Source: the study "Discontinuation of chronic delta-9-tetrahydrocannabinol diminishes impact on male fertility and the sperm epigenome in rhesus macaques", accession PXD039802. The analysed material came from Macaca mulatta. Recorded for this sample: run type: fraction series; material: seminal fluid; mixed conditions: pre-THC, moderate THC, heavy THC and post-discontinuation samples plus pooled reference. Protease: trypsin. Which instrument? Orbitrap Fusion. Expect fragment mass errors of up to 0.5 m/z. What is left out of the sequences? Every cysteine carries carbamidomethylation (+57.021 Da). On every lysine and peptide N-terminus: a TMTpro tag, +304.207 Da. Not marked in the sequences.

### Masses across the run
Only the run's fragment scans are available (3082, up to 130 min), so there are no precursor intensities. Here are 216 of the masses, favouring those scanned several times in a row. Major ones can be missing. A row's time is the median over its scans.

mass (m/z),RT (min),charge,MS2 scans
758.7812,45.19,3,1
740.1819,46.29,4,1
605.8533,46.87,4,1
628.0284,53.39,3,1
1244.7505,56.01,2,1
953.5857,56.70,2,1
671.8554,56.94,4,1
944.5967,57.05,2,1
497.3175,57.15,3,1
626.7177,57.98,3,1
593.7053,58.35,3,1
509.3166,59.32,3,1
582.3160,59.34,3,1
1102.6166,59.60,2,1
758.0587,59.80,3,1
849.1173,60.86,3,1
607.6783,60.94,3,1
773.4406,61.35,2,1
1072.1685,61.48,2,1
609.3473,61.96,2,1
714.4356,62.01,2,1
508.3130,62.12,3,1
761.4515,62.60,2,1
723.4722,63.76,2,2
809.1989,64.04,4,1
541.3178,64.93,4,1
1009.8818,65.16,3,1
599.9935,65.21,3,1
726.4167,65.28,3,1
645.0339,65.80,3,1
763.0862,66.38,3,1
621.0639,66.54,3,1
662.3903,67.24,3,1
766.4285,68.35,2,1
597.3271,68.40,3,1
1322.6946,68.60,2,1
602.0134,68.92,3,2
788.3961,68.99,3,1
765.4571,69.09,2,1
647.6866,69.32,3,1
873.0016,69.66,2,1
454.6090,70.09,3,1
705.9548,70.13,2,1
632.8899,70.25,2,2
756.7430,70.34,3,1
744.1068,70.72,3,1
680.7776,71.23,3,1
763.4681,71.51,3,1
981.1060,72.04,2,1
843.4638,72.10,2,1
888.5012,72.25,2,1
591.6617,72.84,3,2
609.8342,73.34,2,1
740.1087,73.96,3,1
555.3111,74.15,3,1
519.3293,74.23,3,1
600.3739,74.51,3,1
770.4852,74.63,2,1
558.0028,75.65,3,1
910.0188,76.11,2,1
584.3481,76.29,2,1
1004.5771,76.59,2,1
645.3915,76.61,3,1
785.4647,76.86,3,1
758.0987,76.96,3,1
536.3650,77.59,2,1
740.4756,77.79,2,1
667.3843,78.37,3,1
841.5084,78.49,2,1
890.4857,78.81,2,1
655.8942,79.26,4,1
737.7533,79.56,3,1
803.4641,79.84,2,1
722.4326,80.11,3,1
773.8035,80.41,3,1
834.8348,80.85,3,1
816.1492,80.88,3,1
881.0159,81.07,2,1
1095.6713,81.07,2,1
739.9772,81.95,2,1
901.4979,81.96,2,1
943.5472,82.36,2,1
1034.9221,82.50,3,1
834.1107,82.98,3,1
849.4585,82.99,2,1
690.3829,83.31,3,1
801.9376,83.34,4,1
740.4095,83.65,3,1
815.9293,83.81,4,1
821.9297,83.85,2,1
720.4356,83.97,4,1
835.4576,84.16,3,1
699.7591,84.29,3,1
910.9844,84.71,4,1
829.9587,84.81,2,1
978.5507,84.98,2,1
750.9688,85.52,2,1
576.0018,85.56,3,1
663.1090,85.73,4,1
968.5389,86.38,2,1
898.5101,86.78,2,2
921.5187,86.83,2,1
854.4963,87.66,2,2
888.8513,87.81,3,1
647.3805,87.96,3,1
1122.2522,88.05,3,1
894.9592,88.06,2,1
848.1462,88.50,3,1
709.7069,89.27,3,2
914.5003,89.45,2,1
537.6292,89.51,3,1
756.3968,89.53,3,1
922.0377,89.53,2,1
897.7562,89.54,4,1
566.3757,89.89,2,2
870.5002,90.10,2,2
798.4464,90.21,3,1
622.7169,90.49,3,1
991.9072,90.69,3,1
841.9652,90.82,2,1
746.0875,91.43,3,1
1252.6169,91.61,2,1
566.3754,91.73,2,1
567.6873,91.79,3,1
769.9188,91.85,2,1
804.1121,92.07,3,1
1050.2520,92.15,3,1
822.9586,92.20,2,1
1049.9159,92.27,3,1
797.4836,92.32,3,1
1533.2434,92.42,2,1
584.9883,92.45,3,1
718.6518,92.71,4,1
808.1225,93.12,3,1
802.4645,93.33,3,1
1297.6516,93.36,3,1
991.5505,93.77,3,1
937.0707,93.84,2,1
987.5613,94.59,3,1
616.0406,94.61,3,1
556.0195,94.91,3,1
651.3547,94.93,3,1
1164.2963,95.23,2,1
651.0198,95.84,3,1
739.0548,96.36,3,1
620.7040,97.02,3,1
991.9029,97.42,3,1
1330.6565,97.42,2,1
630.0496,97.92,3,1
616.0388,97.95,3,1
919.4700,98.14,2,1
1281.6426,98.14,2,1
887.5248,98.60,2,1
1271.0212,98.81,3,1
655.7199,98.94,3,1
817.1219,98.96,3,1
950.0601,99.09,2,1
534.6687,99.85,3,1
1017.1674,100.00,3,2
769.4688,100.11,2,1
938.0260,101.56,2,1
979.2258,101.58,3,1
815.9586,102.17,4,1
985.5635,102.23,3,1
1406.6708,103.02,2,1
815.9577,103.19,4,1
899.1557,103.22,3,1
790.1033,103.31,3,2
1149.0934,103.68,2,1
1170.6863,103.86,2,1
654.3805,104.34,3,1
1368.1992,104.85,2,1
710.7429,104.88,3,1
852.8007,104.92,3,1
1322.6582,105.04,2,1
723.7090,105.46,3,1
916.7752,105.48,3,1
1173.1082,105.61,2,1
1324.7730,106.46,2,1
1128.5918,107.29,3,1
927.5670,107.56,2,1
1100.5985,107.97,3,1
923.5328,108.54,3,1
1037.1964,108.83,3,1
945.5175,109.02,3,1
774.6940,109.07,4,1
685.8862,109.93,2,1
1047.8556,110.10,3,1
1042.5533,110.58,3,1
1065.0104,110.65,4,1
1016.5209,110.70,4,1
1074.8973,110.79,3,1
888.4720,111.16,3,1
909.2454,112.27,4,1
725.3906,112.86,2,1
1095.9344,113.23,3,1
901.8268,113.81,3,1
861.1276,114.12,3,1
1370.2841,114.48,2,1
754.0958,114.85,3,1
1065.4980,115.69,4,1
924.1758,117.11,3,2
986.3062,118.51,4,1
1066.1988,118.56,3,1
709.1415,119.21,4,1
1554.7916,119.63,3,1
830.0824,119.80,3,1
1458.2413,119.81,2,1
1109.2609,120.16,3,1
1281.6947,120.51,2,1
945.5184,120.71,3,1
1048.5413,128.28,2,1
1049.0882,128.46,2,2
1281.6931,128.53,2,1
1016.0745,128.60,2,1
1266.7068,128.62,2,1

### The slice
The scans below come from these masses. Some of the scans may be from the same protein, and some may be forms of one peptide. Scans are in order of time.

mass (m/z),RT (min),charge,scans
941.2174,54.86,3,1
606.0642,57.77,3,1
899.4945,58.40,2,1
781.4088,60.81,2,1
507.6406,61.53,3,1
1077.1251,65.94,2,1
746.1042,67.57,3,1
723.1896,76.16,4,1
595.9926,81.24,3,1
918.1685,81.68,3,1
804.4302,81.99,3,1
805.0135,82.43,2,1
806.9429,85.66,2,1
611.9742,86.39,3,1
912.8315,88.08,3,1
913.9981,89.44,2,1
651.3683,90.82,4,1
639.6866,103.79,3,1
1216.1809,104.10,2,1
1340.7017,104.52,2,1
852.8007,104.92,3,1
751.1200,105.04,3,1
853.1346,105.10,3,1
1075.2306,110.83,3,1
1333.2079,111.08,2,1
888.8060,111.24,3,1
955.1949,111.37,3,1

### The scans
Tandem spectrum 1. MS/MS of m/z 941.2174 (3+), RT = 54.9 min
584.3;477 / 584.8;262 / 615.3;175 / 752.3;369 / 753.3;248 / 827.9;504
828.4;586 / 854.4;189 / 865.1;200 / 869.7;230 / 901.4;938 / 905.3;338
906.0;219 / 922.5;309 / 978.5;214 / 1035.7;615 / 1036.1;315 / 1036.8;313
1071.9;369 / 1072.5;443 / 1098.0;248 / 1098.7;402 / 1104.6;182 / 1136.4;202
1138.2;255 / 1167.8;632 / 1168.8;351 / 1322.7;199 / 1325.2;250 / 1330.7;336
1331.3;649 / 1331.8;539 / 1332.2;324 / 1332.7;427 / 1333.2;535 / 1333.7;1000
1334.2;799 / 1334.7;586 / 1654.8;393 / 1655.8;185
Explained peaks: 1167.8 y5 | 584.3 y5 2+ | 922.5 y8 2+ | 1035.7 y10 2+ | 1104.6 y11 2+ | 615.3 b2 | 752.3 b3 | 978.5 b5 | 1654.8 b8 | 828.4 b8 2+ | 1072.5 b10 2+ | 1168.8 y5 13C | 1655.8 b8 13C
Ranked matches:
  FYHPEKEDGKLNK | 90%

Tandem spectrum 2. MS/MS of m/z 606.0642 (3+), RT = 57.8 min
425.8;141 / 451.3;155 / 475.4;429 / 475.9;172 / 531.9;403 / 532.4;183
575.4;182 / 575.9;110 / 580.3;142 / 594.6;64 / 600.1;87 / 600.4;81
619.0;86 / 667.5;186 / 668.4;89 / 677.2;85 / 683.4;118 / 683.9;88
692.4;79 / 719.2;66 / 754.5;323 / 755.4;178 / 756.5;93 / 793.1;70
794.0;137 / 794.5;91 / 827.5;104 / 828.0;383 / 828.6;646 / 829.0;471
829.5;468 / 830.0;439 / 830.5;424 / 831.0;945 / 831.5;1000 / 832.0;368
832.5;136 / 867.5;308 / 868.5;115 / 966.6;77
Explained peaks: 451.3 y1 | 580.3 y2 | 667.5 y3 | 754.5 y4 | 867.5 y5 | 966.6 y6 | 475.4 b3 2+ | 531.9 b4 2+ | 575.4 b5 2+ | 619.0 b6 2+ | 683.4 b7 2+ | 600.1 precursor-H2O 3+ | 668.4 y3 13C | 755.4 y4 13C | 868.5 y5 13C
Ranked matches:
  KLVLSSEK | 99%

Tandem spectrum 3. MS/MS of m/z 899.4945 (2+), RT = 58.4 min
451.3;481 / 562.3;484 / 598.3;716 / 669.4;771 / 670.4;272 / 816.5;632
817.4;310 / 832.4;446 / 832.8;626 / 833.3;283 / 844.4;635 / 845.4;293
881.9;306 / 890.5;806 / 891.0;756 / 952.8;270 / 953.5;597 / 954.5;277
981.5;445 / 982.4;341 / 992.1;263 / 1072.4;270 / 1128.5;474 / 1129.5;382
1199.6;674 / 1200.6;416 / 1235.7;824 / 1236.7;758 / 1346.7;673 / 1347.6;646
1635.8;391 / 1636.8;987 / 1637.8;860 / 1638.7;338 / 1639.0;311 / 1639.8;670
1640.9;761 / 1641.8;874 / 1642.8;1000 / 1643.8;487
Explained peaks: none
Ranked matches: unassigned

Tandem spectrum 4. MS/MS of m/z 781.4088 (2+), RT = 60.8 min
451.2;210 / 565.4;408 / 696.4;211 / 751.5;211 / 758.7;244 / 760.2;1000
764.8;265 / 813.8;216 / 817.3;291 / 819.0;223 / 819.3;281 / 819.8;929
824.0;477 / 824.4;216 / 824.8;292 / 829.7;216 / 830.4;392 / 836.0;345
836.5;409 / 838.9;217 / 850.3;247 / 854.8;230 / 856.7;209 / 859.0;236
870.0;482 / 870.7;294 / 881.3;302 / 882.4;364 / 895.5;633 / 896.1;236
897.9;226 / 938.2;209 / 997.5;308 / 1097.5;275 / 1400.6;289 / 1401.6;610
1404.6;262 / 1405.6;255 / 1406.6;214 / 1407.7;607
Explained peaks: 451.2 y1 | 997.5 y7 | 565.4 b2 | 882.4 y6 or b5
Ranked matches:
  MEDSDSAAK | 90%

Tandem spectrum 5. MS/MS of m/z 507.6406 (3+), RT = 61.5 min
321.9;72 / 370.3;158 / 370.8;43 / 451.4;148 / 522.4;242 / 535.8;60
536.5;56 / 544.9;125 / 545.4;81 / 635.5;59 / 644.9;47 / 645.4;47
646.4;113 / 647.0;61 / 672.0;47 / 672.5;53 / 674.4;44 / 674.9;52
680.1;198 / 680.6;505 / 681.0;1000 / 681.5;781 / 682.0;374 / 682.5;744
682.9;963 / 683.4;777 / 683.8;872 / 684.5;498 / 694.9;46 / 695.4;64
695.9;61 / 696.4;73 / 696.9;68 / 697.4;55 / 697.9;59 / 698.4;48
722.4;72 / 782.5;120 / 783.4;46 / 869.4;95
Explained peaks: 451.4 y1 | 522.4 y2 | 635.5 y3 | 782.5 y4 | 370.3 b3 2+ | 535.8 b6 2+ | 722.4 b3-NH3 | 869.4 b4-NH3 | 783.4 y4 13C
Ranked matches:
  YRDFLAK | 90%

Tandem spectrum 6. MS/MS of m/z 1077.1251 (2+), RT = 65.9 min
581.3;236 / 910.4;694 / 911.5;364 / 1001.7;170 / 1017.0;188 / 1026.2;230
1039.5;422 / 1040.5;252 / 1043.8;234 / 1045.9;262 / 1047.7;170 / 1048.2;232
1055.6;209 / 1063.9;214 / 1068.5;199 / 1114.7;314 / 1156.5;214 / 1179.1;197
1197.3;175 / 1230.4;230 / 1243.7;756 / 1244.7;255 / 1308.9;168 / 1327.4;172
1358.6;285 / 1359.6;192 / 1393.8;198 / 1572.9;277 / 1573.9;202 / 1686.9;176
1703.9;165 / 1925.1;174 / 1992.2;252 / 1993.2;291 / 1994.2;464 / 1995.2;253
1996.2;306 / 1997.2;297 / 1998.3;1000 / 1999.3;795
Explained peaks: 1114.7 y4 | 1243.7 y5 | 1358.6 y6 | 1572.9 y8 | 581.3 b2 | 910.4 b5 | 1039.5 b6 | 911.5 b5 13C | 1040.5 b6 13C | 1244.7 y5 13C | 1359.6 y6 13C | 1573.9 y8 13C
Ranked matches:
  YITLDEACKK | 99%

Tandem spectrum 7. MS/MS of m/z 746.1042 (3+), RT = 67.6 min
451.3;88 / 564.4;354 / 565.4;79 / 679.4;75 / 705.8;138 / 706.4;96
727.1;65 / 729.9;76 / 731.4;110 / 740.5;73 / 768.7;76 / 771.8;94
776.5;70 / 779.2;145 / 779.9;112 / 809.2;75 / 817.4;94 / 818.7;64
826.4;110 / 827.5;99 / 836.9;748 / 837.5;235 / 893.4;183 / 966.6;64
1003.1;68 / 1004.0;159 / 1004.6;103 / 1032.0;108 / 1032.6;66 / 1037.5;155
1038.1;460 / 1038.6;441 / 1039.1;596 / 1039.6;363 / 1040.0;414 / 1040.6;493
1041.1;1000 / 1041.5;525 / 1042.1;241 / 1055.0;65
Explained peaks: 451.3 y1 | 564.4 y2 | 679.4 y3 | 826.4 y4 | 817.4 y8 2+ | 705.8 b7 2+ | 779.9 b8 2+ | 836.9 b9 2+ | 893.4 b10 2+ | 565.4 y2 13C
Ranked matches:
  GQLTCNKFDLK | 99%

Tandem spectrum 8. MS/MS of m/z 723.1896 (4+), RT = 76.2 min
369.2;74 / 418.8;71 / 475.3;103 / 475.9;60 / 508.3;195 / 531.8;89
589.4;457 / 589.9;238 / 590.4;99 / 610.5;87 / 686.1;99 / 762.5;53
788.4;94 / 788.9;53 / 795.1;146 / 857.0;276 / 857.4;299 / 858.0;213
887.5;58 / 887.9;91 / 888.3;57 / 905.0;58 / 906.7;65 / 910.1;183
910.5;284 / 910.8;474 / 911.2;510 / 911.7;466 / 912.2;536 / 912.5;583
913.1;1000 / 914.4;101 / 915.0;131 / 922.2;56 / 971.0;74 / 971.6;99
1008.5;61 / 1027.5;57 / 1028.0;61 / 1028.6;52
Explained peaks: 508.3 y2 | 857.4 y13 2+ | 914.4 y14 2+ | 971.0 y15 2+ | 1027.5 y16 2+ | 369.2 b1 2+ | 475.3 b3 2+ | 589.9 b5 2+ | 788.4 b9 2+ | 795.1 b16 3+ | 531.8 b4 2+ or y7 2+ | 610.5 b11 3+ or y14 3+
Ranked matches:
  KVLLDGVQNPRPEDLVGK | 99%

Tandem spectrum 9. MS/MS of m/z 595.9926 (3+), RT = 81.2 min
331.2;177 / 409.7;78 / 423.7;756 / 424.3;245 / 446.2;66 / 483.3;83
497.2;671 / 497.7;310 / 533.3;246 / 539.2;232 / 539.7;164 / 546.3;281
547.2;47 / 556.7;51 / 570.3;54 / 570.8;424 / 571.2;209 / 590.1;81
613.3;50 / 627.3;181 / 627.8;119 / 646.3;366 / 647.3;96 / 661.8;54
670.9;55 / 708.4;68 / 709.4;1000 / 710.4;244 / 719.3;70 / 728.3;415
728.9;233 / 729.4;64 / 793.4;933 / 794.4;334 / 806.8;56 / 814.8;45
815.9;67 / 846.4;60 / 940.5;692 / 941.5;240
Explained peaks: 331.2 y3 | 446.2 y4 | 533.3 y5 | 646.3 y6 | 793.4 y7 | 940.5 y8 | 539.2 y9 2+ | 546.3 b3 | 709.4 b4 | 846.4 b5 | 423.7 b5 2+ | 497.2 b6 2+ | 570.8 b7 2+ | 627.3 b8 2+ | 728.3 b10 2+ | 719.3 b10-H2O 2+ | 590.1 precursor-H2O 3+ | 547.2 b3 13C | 647.3 y6 13C | 710.4 b4 13C | 794.4 y7 13C | 941.5 y8 13C
Ranked matches:
  AAVYHFFISDGVR | 99%

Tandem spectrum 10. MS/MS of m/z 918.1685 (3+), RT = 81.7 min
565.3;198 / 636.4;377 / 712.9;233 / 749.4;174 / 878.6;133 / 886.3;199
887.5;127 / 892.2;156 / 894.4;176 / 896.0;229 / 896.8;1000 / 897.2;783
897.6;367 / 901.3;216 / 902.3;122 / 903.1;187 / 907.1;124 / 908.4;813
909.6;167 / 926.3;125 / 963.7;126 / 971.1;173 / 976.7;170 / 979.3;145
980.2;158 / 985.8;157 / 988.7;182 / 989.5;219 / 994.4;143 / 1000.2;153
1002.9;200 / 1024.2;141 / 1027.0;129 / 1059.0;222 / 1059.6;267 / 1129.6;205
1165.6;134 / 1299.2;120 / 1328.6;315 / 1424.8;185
Explained peaks: 565.3 y2 | 636.4 y3 | 749.4 y4 | 1129.6 y7 | 1424.8 y10 | 712.9 y10 2+ | 979.3 y15 2+ | 1165.6 b9 | 1328.6 b10 | 1002.9 b16 2+ | 1059.0 b17 2+
Ranked matches:
  EGAM[Oxidation]SAQLGYPVVGWHIANK | 90%

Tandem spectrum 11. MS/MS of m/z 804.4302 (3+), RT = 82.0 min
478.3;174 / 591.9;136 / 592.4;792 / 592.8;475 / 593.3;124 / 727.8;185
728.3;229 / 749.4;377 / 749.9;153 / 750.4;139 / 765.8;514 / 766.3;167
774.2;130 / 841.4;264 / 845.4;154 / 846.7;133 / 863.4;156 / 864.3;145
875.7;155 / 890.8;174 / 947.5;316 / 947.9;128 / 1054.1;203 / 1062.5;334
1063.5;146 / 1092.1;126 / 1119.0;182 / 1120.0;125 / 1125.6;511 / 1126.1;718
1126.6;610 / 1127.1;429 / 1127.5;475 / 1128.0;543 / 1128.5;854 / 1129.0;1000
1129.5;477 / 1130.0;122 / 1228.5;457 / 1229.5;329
Explained peaks: 1228.5 y9 | 478.3 b3 2+ | 592.4 b5 2+ | 890.8 b9 2+ | 947.5 b10 2+ | 1062.5 b12 2+ | 1119.0 b13 2+ | 1229.5 y9 13C
Ranked matches:
  KAFLDCCNYITELR | 90%

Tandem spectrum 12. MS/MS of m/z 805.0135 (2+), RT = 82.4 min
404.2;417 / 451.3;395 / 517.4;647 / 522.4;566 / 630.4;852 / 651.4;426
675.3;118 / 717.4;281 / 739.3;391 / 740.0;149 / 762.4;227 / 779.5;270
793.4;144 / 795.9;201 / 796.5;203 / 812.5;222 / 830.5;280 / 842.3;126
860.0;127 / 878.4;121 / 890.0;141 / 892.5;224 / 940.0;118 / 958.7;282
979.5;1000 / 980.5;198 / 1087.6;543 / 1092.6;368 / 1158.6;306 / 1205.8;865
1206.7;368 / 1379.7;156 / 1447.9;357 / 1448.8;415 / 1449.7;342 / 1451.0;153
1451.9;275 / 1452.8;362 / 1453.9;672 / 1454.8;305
Explained peaks: 451.3 y1 | 522.4 y2 | 651.4 y3 | 779.5 y4 | 892.5 y5 | 979.5 y6 | 1092.6 y7 | 1205.8 y8 | 404.2 b1 | 517.4 b2 | 630.4 b3 | 717.4 b4 | 830.5 b5 | 958.7 b6 | 1087.6 b7 | 1158.6 b8 | 762.4 y4-NH3 | 812.5 b5-H2O | 795.9 precursor-H2O 2+ | 980.5 y6 13C | 1206.7 y8 13C
Ranked matches:
  VLISLQEAK | 99%

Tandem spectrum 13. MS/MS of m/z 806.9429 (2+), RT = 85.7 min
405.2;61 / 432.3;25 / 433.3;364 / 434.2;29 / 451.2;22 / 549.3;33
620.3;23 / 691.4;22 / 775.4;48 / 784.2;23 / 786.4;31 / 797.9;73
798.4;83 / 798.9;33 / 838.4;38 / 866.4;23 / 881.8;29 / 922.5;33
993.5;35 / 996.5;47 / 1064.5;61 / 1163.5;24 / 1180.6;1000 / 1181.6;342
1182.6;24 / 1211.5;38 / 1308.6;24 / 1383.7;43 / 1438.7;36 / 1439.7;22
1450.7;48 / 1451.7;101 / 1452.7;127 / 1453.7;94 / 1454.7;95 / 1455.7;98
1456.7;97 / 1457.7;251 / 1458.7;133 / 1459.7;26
Explained peaks: 549.3 y4 | 620.3 y5 | 691.4 y6 | 838.4 y7 | 996.5 y9 | 1180.6 y11 | 433.3 b1 | 775.4 b5 | 922.5 b6 | 993.5 b7 | 1064.5 b8 | 1211.5 b9 | 1438.7 b11 | 1163.5 y11-NH3 | 405.2 a1 | 797.9 precursor-H2O 2+ | 434.2 b1 13C | 1181.6 y11 13C | 1439.7 b11 13C
Ranked matches:
  QPSSAFAAFLNR | 99%

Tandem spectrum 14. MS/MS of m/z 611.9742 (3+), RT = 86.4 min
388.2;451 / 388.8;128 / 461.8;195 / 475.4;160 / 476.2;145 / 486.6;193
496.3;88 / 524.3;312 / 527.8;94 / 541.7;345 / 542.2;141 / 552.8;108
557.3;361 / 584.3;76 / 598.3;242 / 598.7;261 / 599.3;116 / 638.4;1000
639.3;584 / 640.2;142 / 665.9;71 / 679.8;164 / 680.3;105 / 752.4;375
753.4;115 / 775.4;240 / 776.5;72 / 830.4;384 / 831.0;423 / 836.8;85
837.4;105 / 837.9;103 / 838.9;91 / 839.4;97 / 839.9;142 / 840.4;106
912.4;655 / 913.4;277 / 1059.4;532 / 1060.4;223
Explained peaks: 476.2 y3 | 639.3 y4 | 752.4 y5 | 912.4 y6 | 1059.4 y7 | 475.4 b2 | 638.4 b3 | 775.4 b4 | 388.2 b4 2+ | 461.8 b5 2+ | 541.7 b6 2+ | 598.3 b7 2+ | 679.8 b8 2+ | 830.4 b10 2+ | 640.2 y4 13C | 753.4 y5 13C | 776.5 b4 13C | 913.4 y6 13C | 1060.4 y7 13C
Ranked matches:
  GLYHFCLYWDR | 99%

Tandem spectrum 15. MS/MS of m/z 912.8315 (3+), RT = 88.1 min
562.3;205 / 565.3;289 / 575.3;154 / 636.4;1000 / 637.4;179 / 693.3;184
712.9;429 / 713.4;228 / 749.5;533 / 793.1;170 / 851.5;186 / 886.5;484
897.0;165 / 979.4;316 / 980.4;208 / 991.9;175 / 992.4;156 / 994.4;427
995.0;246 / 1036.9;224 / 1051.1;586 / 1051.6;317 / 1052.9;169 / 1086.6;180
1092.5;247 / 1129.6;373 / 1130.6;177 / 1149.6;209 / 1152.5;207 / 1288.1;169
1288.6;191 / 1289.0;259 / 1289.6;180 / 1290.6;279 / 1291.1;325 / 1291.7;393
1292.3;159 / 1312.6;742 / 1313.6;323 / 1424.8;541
Against scan 10, this peptide measures about 16.01 Da lighter. Shared peaks include that scan's y2, y3, y4, y7, y10 and y10 2+. Shifted by that mass, divided by the ion's charge: scan 10's b9 to 1149.6, b10 to 1312.6, b16 2+ to 994.4, b17 2+ to 1051.1.
Explained peaks: 565.3 y2 | 636.4 y3 | 749.5 y4 | 886.5 y5 | 1129.6 y7 | 1424.8 y10 | 712.9 y10 2+ | 1152.5 y19 2+ | 562.3 b3 | 693.3 b4 | 851.5 b6 | 1092.5 b8 | 1149.6 b9 | 575.3 b9 2+ | 1312.6 b10 | 994.4 b16 2+ | 1051.1 b17 2+ | 1086.6 b18 2+ | 979.4 b7 or y15 2+ | 637.4 y3 13C | 1130.6 y7 13C | 1313.6 b10 13C
Ranked matches:
  EGAMSAQLGYPVVGWHIANK | 99%

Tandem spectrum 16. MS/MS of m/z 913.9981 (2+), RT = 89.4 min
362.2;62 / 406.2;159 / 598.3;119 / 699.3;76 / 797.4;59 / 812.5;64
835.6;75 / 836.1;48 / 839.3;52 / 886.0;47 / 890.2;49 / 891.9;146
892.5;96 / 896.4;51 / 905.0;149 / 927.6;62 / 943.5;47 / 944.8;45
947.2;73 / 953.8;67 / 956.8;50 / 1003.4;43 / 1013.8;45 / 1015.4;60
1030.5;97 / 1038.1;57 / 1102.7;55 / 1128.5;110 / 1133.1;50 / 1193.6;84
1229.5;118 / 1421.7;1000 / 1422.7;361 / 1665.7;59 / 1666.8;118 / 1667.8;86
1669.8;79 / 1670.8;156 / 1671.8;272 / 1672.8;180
Explained peaks: 598.3 y5 | 699.3 y6 | 812.5 y7 | 943.5 y8 | 1030.5 y9 | 1193.6 y10 | 1421.7 y12 | 406.2 b1 | 797.4 b4 | 1015.4 b6 | 1128.5 b7 | 1229.5 b8 | 905.0 precursor-H2O 2+ | 1422.7 y12 13C
Ranked matches:
  TPMYSMITPNVLR | 99%

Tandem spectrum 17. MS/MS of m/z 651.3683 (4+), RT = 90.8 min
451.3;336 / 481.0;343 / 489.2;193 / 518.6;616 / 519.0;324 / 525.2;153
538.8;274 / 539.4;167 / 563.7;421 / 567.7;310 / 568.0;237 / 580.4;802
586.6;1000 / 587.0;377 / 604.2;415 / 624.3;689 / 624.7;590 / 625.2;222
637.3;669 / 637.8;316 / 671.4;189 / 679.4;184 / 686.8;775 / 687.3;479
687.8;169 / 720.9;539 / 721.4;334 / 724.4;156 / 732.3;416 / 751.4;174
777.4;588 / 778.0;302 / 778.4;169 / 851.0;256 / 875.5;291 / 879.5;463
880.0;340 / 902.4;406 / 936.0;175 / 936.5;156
Explained peaks: 489.2 y4 | 604.2 y5 | 732.3 y6 | 902.4 y8 | 525.2 y9 2+ | 671.4 b7 2+ | 720.9 b8 2+ | 777.4 b9 2+ | 851.0 b10 2+ | 879.5 b11 2+ | 936.0 b12 2+
Ranked matches:
  KVEGTAFVIFGIQDGEQR | 90%

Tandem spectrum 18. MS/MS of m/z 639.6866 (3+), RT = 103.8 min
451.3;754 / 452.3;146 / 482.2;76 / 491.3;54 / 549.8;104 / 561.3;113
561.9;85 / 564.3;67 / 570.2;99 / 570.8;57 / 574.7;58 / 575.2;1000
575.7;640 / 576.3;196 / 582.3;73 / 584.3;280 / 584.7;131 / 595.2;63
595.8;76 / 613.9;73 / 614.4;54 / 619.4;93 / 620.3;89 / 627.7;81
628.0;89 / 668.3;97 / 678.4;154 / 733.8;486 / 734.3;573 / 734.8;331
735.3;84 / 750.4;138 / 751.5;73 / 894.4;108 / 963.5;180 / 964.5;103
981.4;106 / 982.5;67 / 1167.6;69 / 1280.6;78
Explained peaks: 451.3 y1 | 750.4 y3 | 668.3 b3 | 894.4 b5 | 981.4 b6 | 491.3 b6 2+ | 1167.6 b7 | 584.3 b7 2+ | 1280.6 b8 | 734.3 b9 2+ | 619.4 y2-H2O | 963.5 b6-H2O | 482.2 b6-H2O 2+ | 575.2 b7-H2O 2+ | 452.3 y1 13C | 751.5 y3 13C | 964.5 b6-H2O 13C | 982.5 b6 13C
Ranked matches:
  SEFPESWLWK | 99%

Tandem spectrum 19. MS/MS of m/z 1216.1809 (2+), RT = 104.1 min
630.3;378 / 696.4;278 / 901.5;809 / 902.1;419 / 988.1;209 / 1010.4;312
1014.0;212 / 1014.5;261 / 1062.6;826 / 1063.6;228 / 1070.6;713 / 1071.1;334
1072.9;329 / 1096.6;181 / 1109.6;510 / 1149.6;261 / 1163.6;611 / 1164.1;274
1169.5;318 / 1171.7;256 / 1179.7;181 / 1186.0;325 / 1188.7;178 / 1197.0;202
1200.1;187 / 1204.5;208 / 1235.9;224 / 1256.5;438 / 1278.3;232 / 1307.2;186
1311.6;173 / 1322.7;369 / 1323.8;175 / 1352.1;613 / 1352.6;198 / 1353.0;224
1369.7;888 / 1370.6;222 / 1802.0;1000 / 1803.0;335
Explained peaks: 630.3 y5 | 1062.6 y6 | 1322.7 y8 | 696.4 b3 | 1010.4 b6 | 1109.6 b7 | 1256.5 b8 | 1369.7 b9 | 1802.0 b10 | 901.5 b10 2+ | 1014.0 b12 2+ | 1070.6 b13 2+ | 1163.6 b14 2+ | 1352.6 b9-NH3 | 1063.6 y6 13C | 1323.8 y8 13C | 1370.6 b9 13C | 1803.0 b10 13C
Ranked matches:
  YEVQGEVFIKPQLWS | 99%

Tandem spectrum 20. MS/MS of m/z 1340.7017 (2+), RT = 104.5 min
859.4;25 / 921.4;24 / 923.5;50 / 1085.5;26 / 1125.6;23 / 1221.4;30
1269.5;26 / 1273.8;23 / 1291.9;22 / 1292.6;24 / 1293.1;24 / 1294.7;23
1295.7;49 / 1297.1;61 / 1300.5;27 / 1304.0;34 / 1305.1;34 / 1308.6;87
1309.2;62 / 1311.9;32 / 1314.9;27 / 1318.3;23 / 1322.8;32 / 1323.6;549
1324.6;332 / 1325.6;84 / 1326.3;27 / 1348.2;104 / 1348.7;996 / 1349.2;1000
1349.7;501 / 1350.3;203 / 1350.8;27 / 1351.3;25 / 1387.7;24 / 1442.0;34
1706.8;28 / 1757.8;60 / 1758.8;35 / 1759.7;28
Explained peaks: 923.5 y5 | 1706.8 y11 | 1757.8 b12 | 1758.8 b12 13C
Ranked matches:
  DTILNINFQCAYPLDM[Oxidation]K | 60%

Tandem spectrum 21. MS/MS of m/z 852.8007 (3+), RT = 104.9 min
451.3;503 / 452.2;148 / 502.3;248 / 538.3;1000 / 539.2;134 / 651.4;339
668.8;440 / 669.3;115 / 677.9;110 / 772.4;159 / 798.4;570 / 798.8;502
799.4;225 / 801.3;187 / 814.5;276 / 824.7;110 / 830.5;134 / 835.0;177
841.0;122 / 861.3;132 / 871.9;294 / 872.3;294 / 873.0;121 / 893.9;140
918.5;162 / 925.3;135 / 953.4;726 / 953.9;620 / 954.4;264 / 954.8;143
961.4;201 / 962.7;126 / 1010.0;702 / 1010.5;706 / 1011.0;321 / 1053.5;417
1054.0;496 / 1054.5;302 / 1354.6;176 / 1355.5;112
Explained peaks: 451.3 y1 | 538.3 y2 | 651.4 y3 | 814.5 y4 | 961.4 y5 | 1354.6 b10 | 677.9 b10 2+ | 798.4 b12 2+ | 871.9 b13 2+ | 953.4 b14 2+ | 1010.5 b15 2+ | 1054.0 b16 2+ | 668.8 b10-H2O 2+ | 452.2 y1 13C | 539.2 y2 13C | 1355.5 b10 13C
Ranked matches:
  GIDASDYQTVQIFYLSK | 90%

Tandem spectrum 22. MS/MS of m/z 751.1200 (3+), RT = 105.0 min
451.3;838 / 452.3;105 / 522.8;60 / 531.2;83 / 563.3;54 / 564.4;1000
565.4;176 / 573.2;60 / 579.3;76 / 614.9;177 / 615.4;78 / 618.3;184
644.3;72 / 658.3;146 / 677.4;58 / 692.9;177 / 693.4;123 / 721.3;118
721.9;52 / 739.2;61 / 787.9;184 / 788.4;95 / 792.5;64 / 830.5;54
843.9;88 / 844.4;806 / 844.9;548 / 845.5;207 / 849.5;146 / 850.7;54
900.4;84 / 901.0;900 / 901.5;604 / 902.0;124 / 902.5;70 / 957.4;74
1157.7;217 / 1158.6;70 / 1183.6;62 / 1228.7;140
Explained peaks: 451.3 y1 | 564.4 y2 | 677.4 y3 | 792.5 y4 | 849.5 y5 | 618.3 b3 | 522.8 b7 2+ | 1157.7 b8 | 579.3 b8 2+ | 1228.7 b9 | 614.9 b9 2+ | 658.3 b10 2+ | 787.9 b13 2+ | 844.4 b14 2+ | 901.0 b15 2+ | 692.9 b11-H2O 2+ | 721.3 b12-H2O 2+ | 452.3 y1 13C | 565.4 y2 13C | 850.7 y5 13C | 1158.6 b8 13C
Ranked matches:
  VTIPTDLIASSGDIIK | 99%

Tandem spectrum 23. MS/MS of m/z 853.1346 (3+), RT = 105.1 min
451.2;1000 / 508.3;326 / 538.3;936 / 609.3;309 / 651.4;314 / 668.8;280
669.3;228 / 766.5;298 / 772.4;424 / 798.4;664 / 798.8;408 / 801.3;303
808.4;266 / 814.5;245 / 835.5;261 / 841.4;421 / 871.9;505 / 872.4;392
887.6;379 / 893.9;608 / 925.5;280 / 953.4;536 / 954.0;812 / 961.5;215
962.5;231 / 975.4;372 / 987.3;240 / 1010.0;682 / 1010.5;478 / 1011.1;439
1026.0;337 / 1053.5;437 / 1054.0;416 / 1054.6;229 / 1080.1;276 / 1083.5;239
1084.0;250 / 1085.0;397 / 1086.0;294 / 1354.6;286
Explained peaks: 451.2 y1 | 538.3 y2 | 651.4 y3 | 814.5 y4 | 961.5 y5 | 1354.6 b10 | 798.4 b12 2+ | 871.9 b13 2+ | 954.0 b14 2+ | 1010.0 b15 2+ | 1053.5 b16 2+ | 668.8 b10-H2O 2+ | 835.5 a6
Ranked matches:
  GIDASDYQTVQIFYLSK via the M+1 peak | 90%

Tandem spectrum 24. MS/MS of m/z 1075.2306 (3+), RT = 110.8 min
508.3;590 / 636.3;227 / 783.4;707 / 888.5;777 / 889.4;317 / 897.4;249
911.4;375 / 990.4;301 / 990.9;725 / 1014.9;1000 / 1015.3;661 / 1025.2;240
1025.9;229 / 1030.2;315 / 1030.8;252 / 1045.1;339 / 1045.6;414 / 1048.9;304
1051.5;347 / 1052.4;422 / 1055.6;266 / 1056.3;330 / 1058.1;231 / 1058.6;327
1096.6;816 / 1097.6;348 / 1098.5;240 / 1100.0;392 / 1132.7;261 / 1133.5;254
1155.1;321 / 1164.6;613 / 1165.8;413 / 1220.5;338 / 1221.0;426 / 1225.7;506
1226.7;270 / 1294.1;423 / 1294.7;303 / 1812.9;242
Explained peaks: none
Ranked matches: not identified

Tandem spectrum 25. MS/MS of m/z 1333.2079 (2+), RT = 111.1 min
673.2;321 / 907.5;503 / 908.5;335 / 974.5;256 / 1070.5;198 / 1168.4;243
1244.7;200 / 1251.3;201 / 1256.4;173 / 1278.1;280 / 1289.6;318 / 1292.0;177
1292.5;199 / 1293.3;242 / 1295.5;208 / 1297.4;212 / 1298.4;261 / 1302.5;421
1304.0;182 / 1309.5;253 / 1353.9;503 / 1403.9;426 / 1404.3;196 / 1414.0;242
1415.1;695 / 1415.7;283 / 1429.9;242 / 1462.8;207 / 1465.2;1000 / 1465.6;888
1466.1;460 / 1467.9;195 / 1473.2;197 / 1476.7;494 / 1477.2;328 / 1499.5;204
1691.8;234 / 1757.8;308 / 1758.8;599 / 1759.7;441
Explained peaks: 907.5 y5 | 974.5 b6 | 1757.8 b12 | 1070.5 y6 or b7-H2O | 908.5 y5 13C
Ranked matches:
  DTILNINFQCAYPLDMK via the M+1 peak | 70%

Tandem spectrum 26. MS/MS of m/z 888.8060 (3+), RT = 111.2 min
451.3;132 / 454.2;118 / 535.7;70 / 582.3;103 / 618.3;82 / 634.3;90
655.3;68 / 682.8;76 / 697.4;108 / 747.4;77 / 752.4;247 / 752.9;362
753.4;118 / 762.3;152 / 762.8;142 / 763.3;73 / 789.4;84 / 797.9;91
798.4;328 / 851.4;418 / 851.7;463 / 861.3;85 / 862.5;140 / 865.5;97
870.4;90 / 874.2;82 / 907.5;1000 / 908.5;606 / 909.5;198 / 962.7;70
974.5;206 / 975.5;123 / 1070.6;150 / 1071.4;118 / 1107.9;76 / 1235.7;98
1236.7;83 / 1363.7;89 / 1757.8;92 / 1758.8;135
Explained peaks: 451.3 y1 | 582.3 y2 | 697.4 y3 | 907.5 y5 | 454.2 y5 2+ | 1070.6 y6 | 535.7 y6 2+ | 634.3 b3 | 747.4 b4 | 861.3 b5 | 974.5 b6 | 1235.7 b8 | 618.3 b8 2+ | 1363.7 b9 | 682.8 b9 2+ | 762.3 b10 2+ | 798.4 b11 2+ | 1757.8 b12 | 1107.9 b16 2+ | 870.4 b12-H2O 2+ | 789.4 y10 2+ or b11-H2O 2+ | 908.5 y5 13C | 975.5 b6 13C | 1071.4 y6 13C | 1236.7 b8 13C
Ranked matches:
  DTILNINFQCAYPLDMK | 99%

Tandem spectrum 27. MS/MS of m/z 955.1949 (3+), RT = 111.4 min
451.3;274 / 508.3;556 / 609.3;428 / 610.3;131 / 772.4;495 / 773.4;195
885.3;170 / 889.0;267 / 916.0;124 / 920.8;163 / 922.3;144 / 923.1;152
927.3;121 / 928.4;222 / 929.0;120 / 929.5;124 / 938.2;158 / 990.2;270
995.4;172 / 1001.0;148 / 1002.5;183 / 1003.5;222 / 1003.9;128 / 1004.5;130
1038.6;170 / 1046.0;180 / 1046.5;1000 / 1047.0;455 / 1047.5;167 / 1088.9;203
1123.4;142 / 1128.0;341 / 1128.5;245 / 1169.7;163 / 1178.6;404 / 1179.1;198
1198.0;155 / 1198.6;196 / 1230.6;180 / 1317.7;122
Explained peaks: none
Ranked matches: no peptide assigned

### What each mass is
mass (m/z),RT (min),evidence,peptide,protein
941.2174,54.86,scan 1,FYHPEKEDGKLNK,Complement C3 (H9EXI6)
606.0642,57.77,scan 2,KLVLSSEK,Complement C3 (H9EXI6)
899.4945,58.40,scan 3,unlabelled,-
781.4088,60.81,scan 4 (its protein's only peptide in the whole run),MEDSDSAAK,DEAF1 (rests on one peptide)
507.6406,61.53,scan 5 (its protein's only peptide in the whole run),YRDFLAK,ANG (rests on one peptide)
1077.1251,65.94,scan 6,YITLDEACKK,Complement C3 (H9EXI6)
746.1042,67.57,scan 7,GQLTCNKFDLK,Complement C3 (H9EXI6)
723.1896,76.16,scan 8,KVLLDGVQNPRPEDLVGK,Complement C3 (H9EXI6)
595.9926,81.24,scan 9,AAVYHFFISDGVR,Complement C3 (H9EXI6)
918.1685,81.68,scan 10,EGAM[Oxidation]SAQLGYPVVGWHIANK,Dystroglycan 1 (G7MIM1)
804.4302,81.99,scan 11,KAFLDCCNYITELR,Complement C3 (H9EXI6)
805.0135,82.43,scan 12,VLISLQEAK,Complement C3 (H9EXI6)
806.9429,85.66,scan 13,QPSSAFAAFLNR,Complement C3 (H9EXI6)
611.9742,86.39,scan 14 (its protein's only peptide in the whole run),GLYHFCLYWDR,ADGRG1 (rests on one peptide)
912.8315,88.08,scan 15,EGAMSAQLGYPVVGWHIANK,Dystroglycan 1 (G7MIM1)
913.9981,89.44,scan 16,TPMYSMITPNVLR,Complement C3 (H9EXI6)
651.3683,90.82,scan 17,KVEGTAFVIFGIQDGEQR,Complement C3 (H9EXI6)
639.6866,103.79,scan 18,SEFPESWLWK,Complement C3 (H9EXI6)
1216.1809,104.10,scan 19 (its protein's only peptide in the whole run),YEVQGEVFIKPQLWS,CRP (rests on one peptide)
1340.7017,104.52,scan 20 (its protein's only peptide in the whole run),DTILNINFQCAYPLDM[Oxidation]K (uncertain),"Pancreatic zymogen granule membrane protein GP-2 (G7NPY1), if the peptide is right (rests on one peptide)"
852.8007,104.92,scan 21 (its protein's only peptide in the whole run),GIDASDYQTVQIFYLSK,PREP (rests on one peptide)
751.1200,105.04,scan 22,VTIPTDLIASSGDIIK,Dystroglycan 1 (G7MIM1)
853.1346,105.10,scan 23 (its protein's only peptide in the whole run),GIDASDYQTVQIFYLSK via the M+1 peak,PREP (rests on one peptide)
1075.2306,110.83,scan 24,unlabelled,-
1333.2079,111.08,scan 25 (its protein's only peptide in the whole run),DTILNINFQCAYPLDMK via the M+1 peak (uncertain),"Pancreatic zymogen granule membrane protein GP-2 (G7NPY1), if the peptide is right (rests on one peptide)"
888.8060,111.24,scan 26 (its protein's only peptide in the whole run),DTILNINFQCAYPLDMK,Pancreatic zymogen granule membrane protein GP-2 (G7NPY1) (rests on one peptide)
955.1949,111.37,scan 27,unlabelled,-

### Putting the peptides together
- Scans 1, 2, 6, 7, 8, 9, 11, 12, 13, 16, 17 and 18: 12 peptides of Complement C3 (C3, H9EXI6). These scans cover residues 23-35, 66-73, 264-281, 305-322, 713-735, 765-774, 914-926, 1061-1072, 1147-1155, 1354-1364 and 1492-1504 of its 1663 residues.
- Scans 10, 15 and 22: 2 peptides of Dystroglycan 1 (EGK_11634, G7MIM1). These scans cover residues 77-92 and 280-299 of its 892 residues.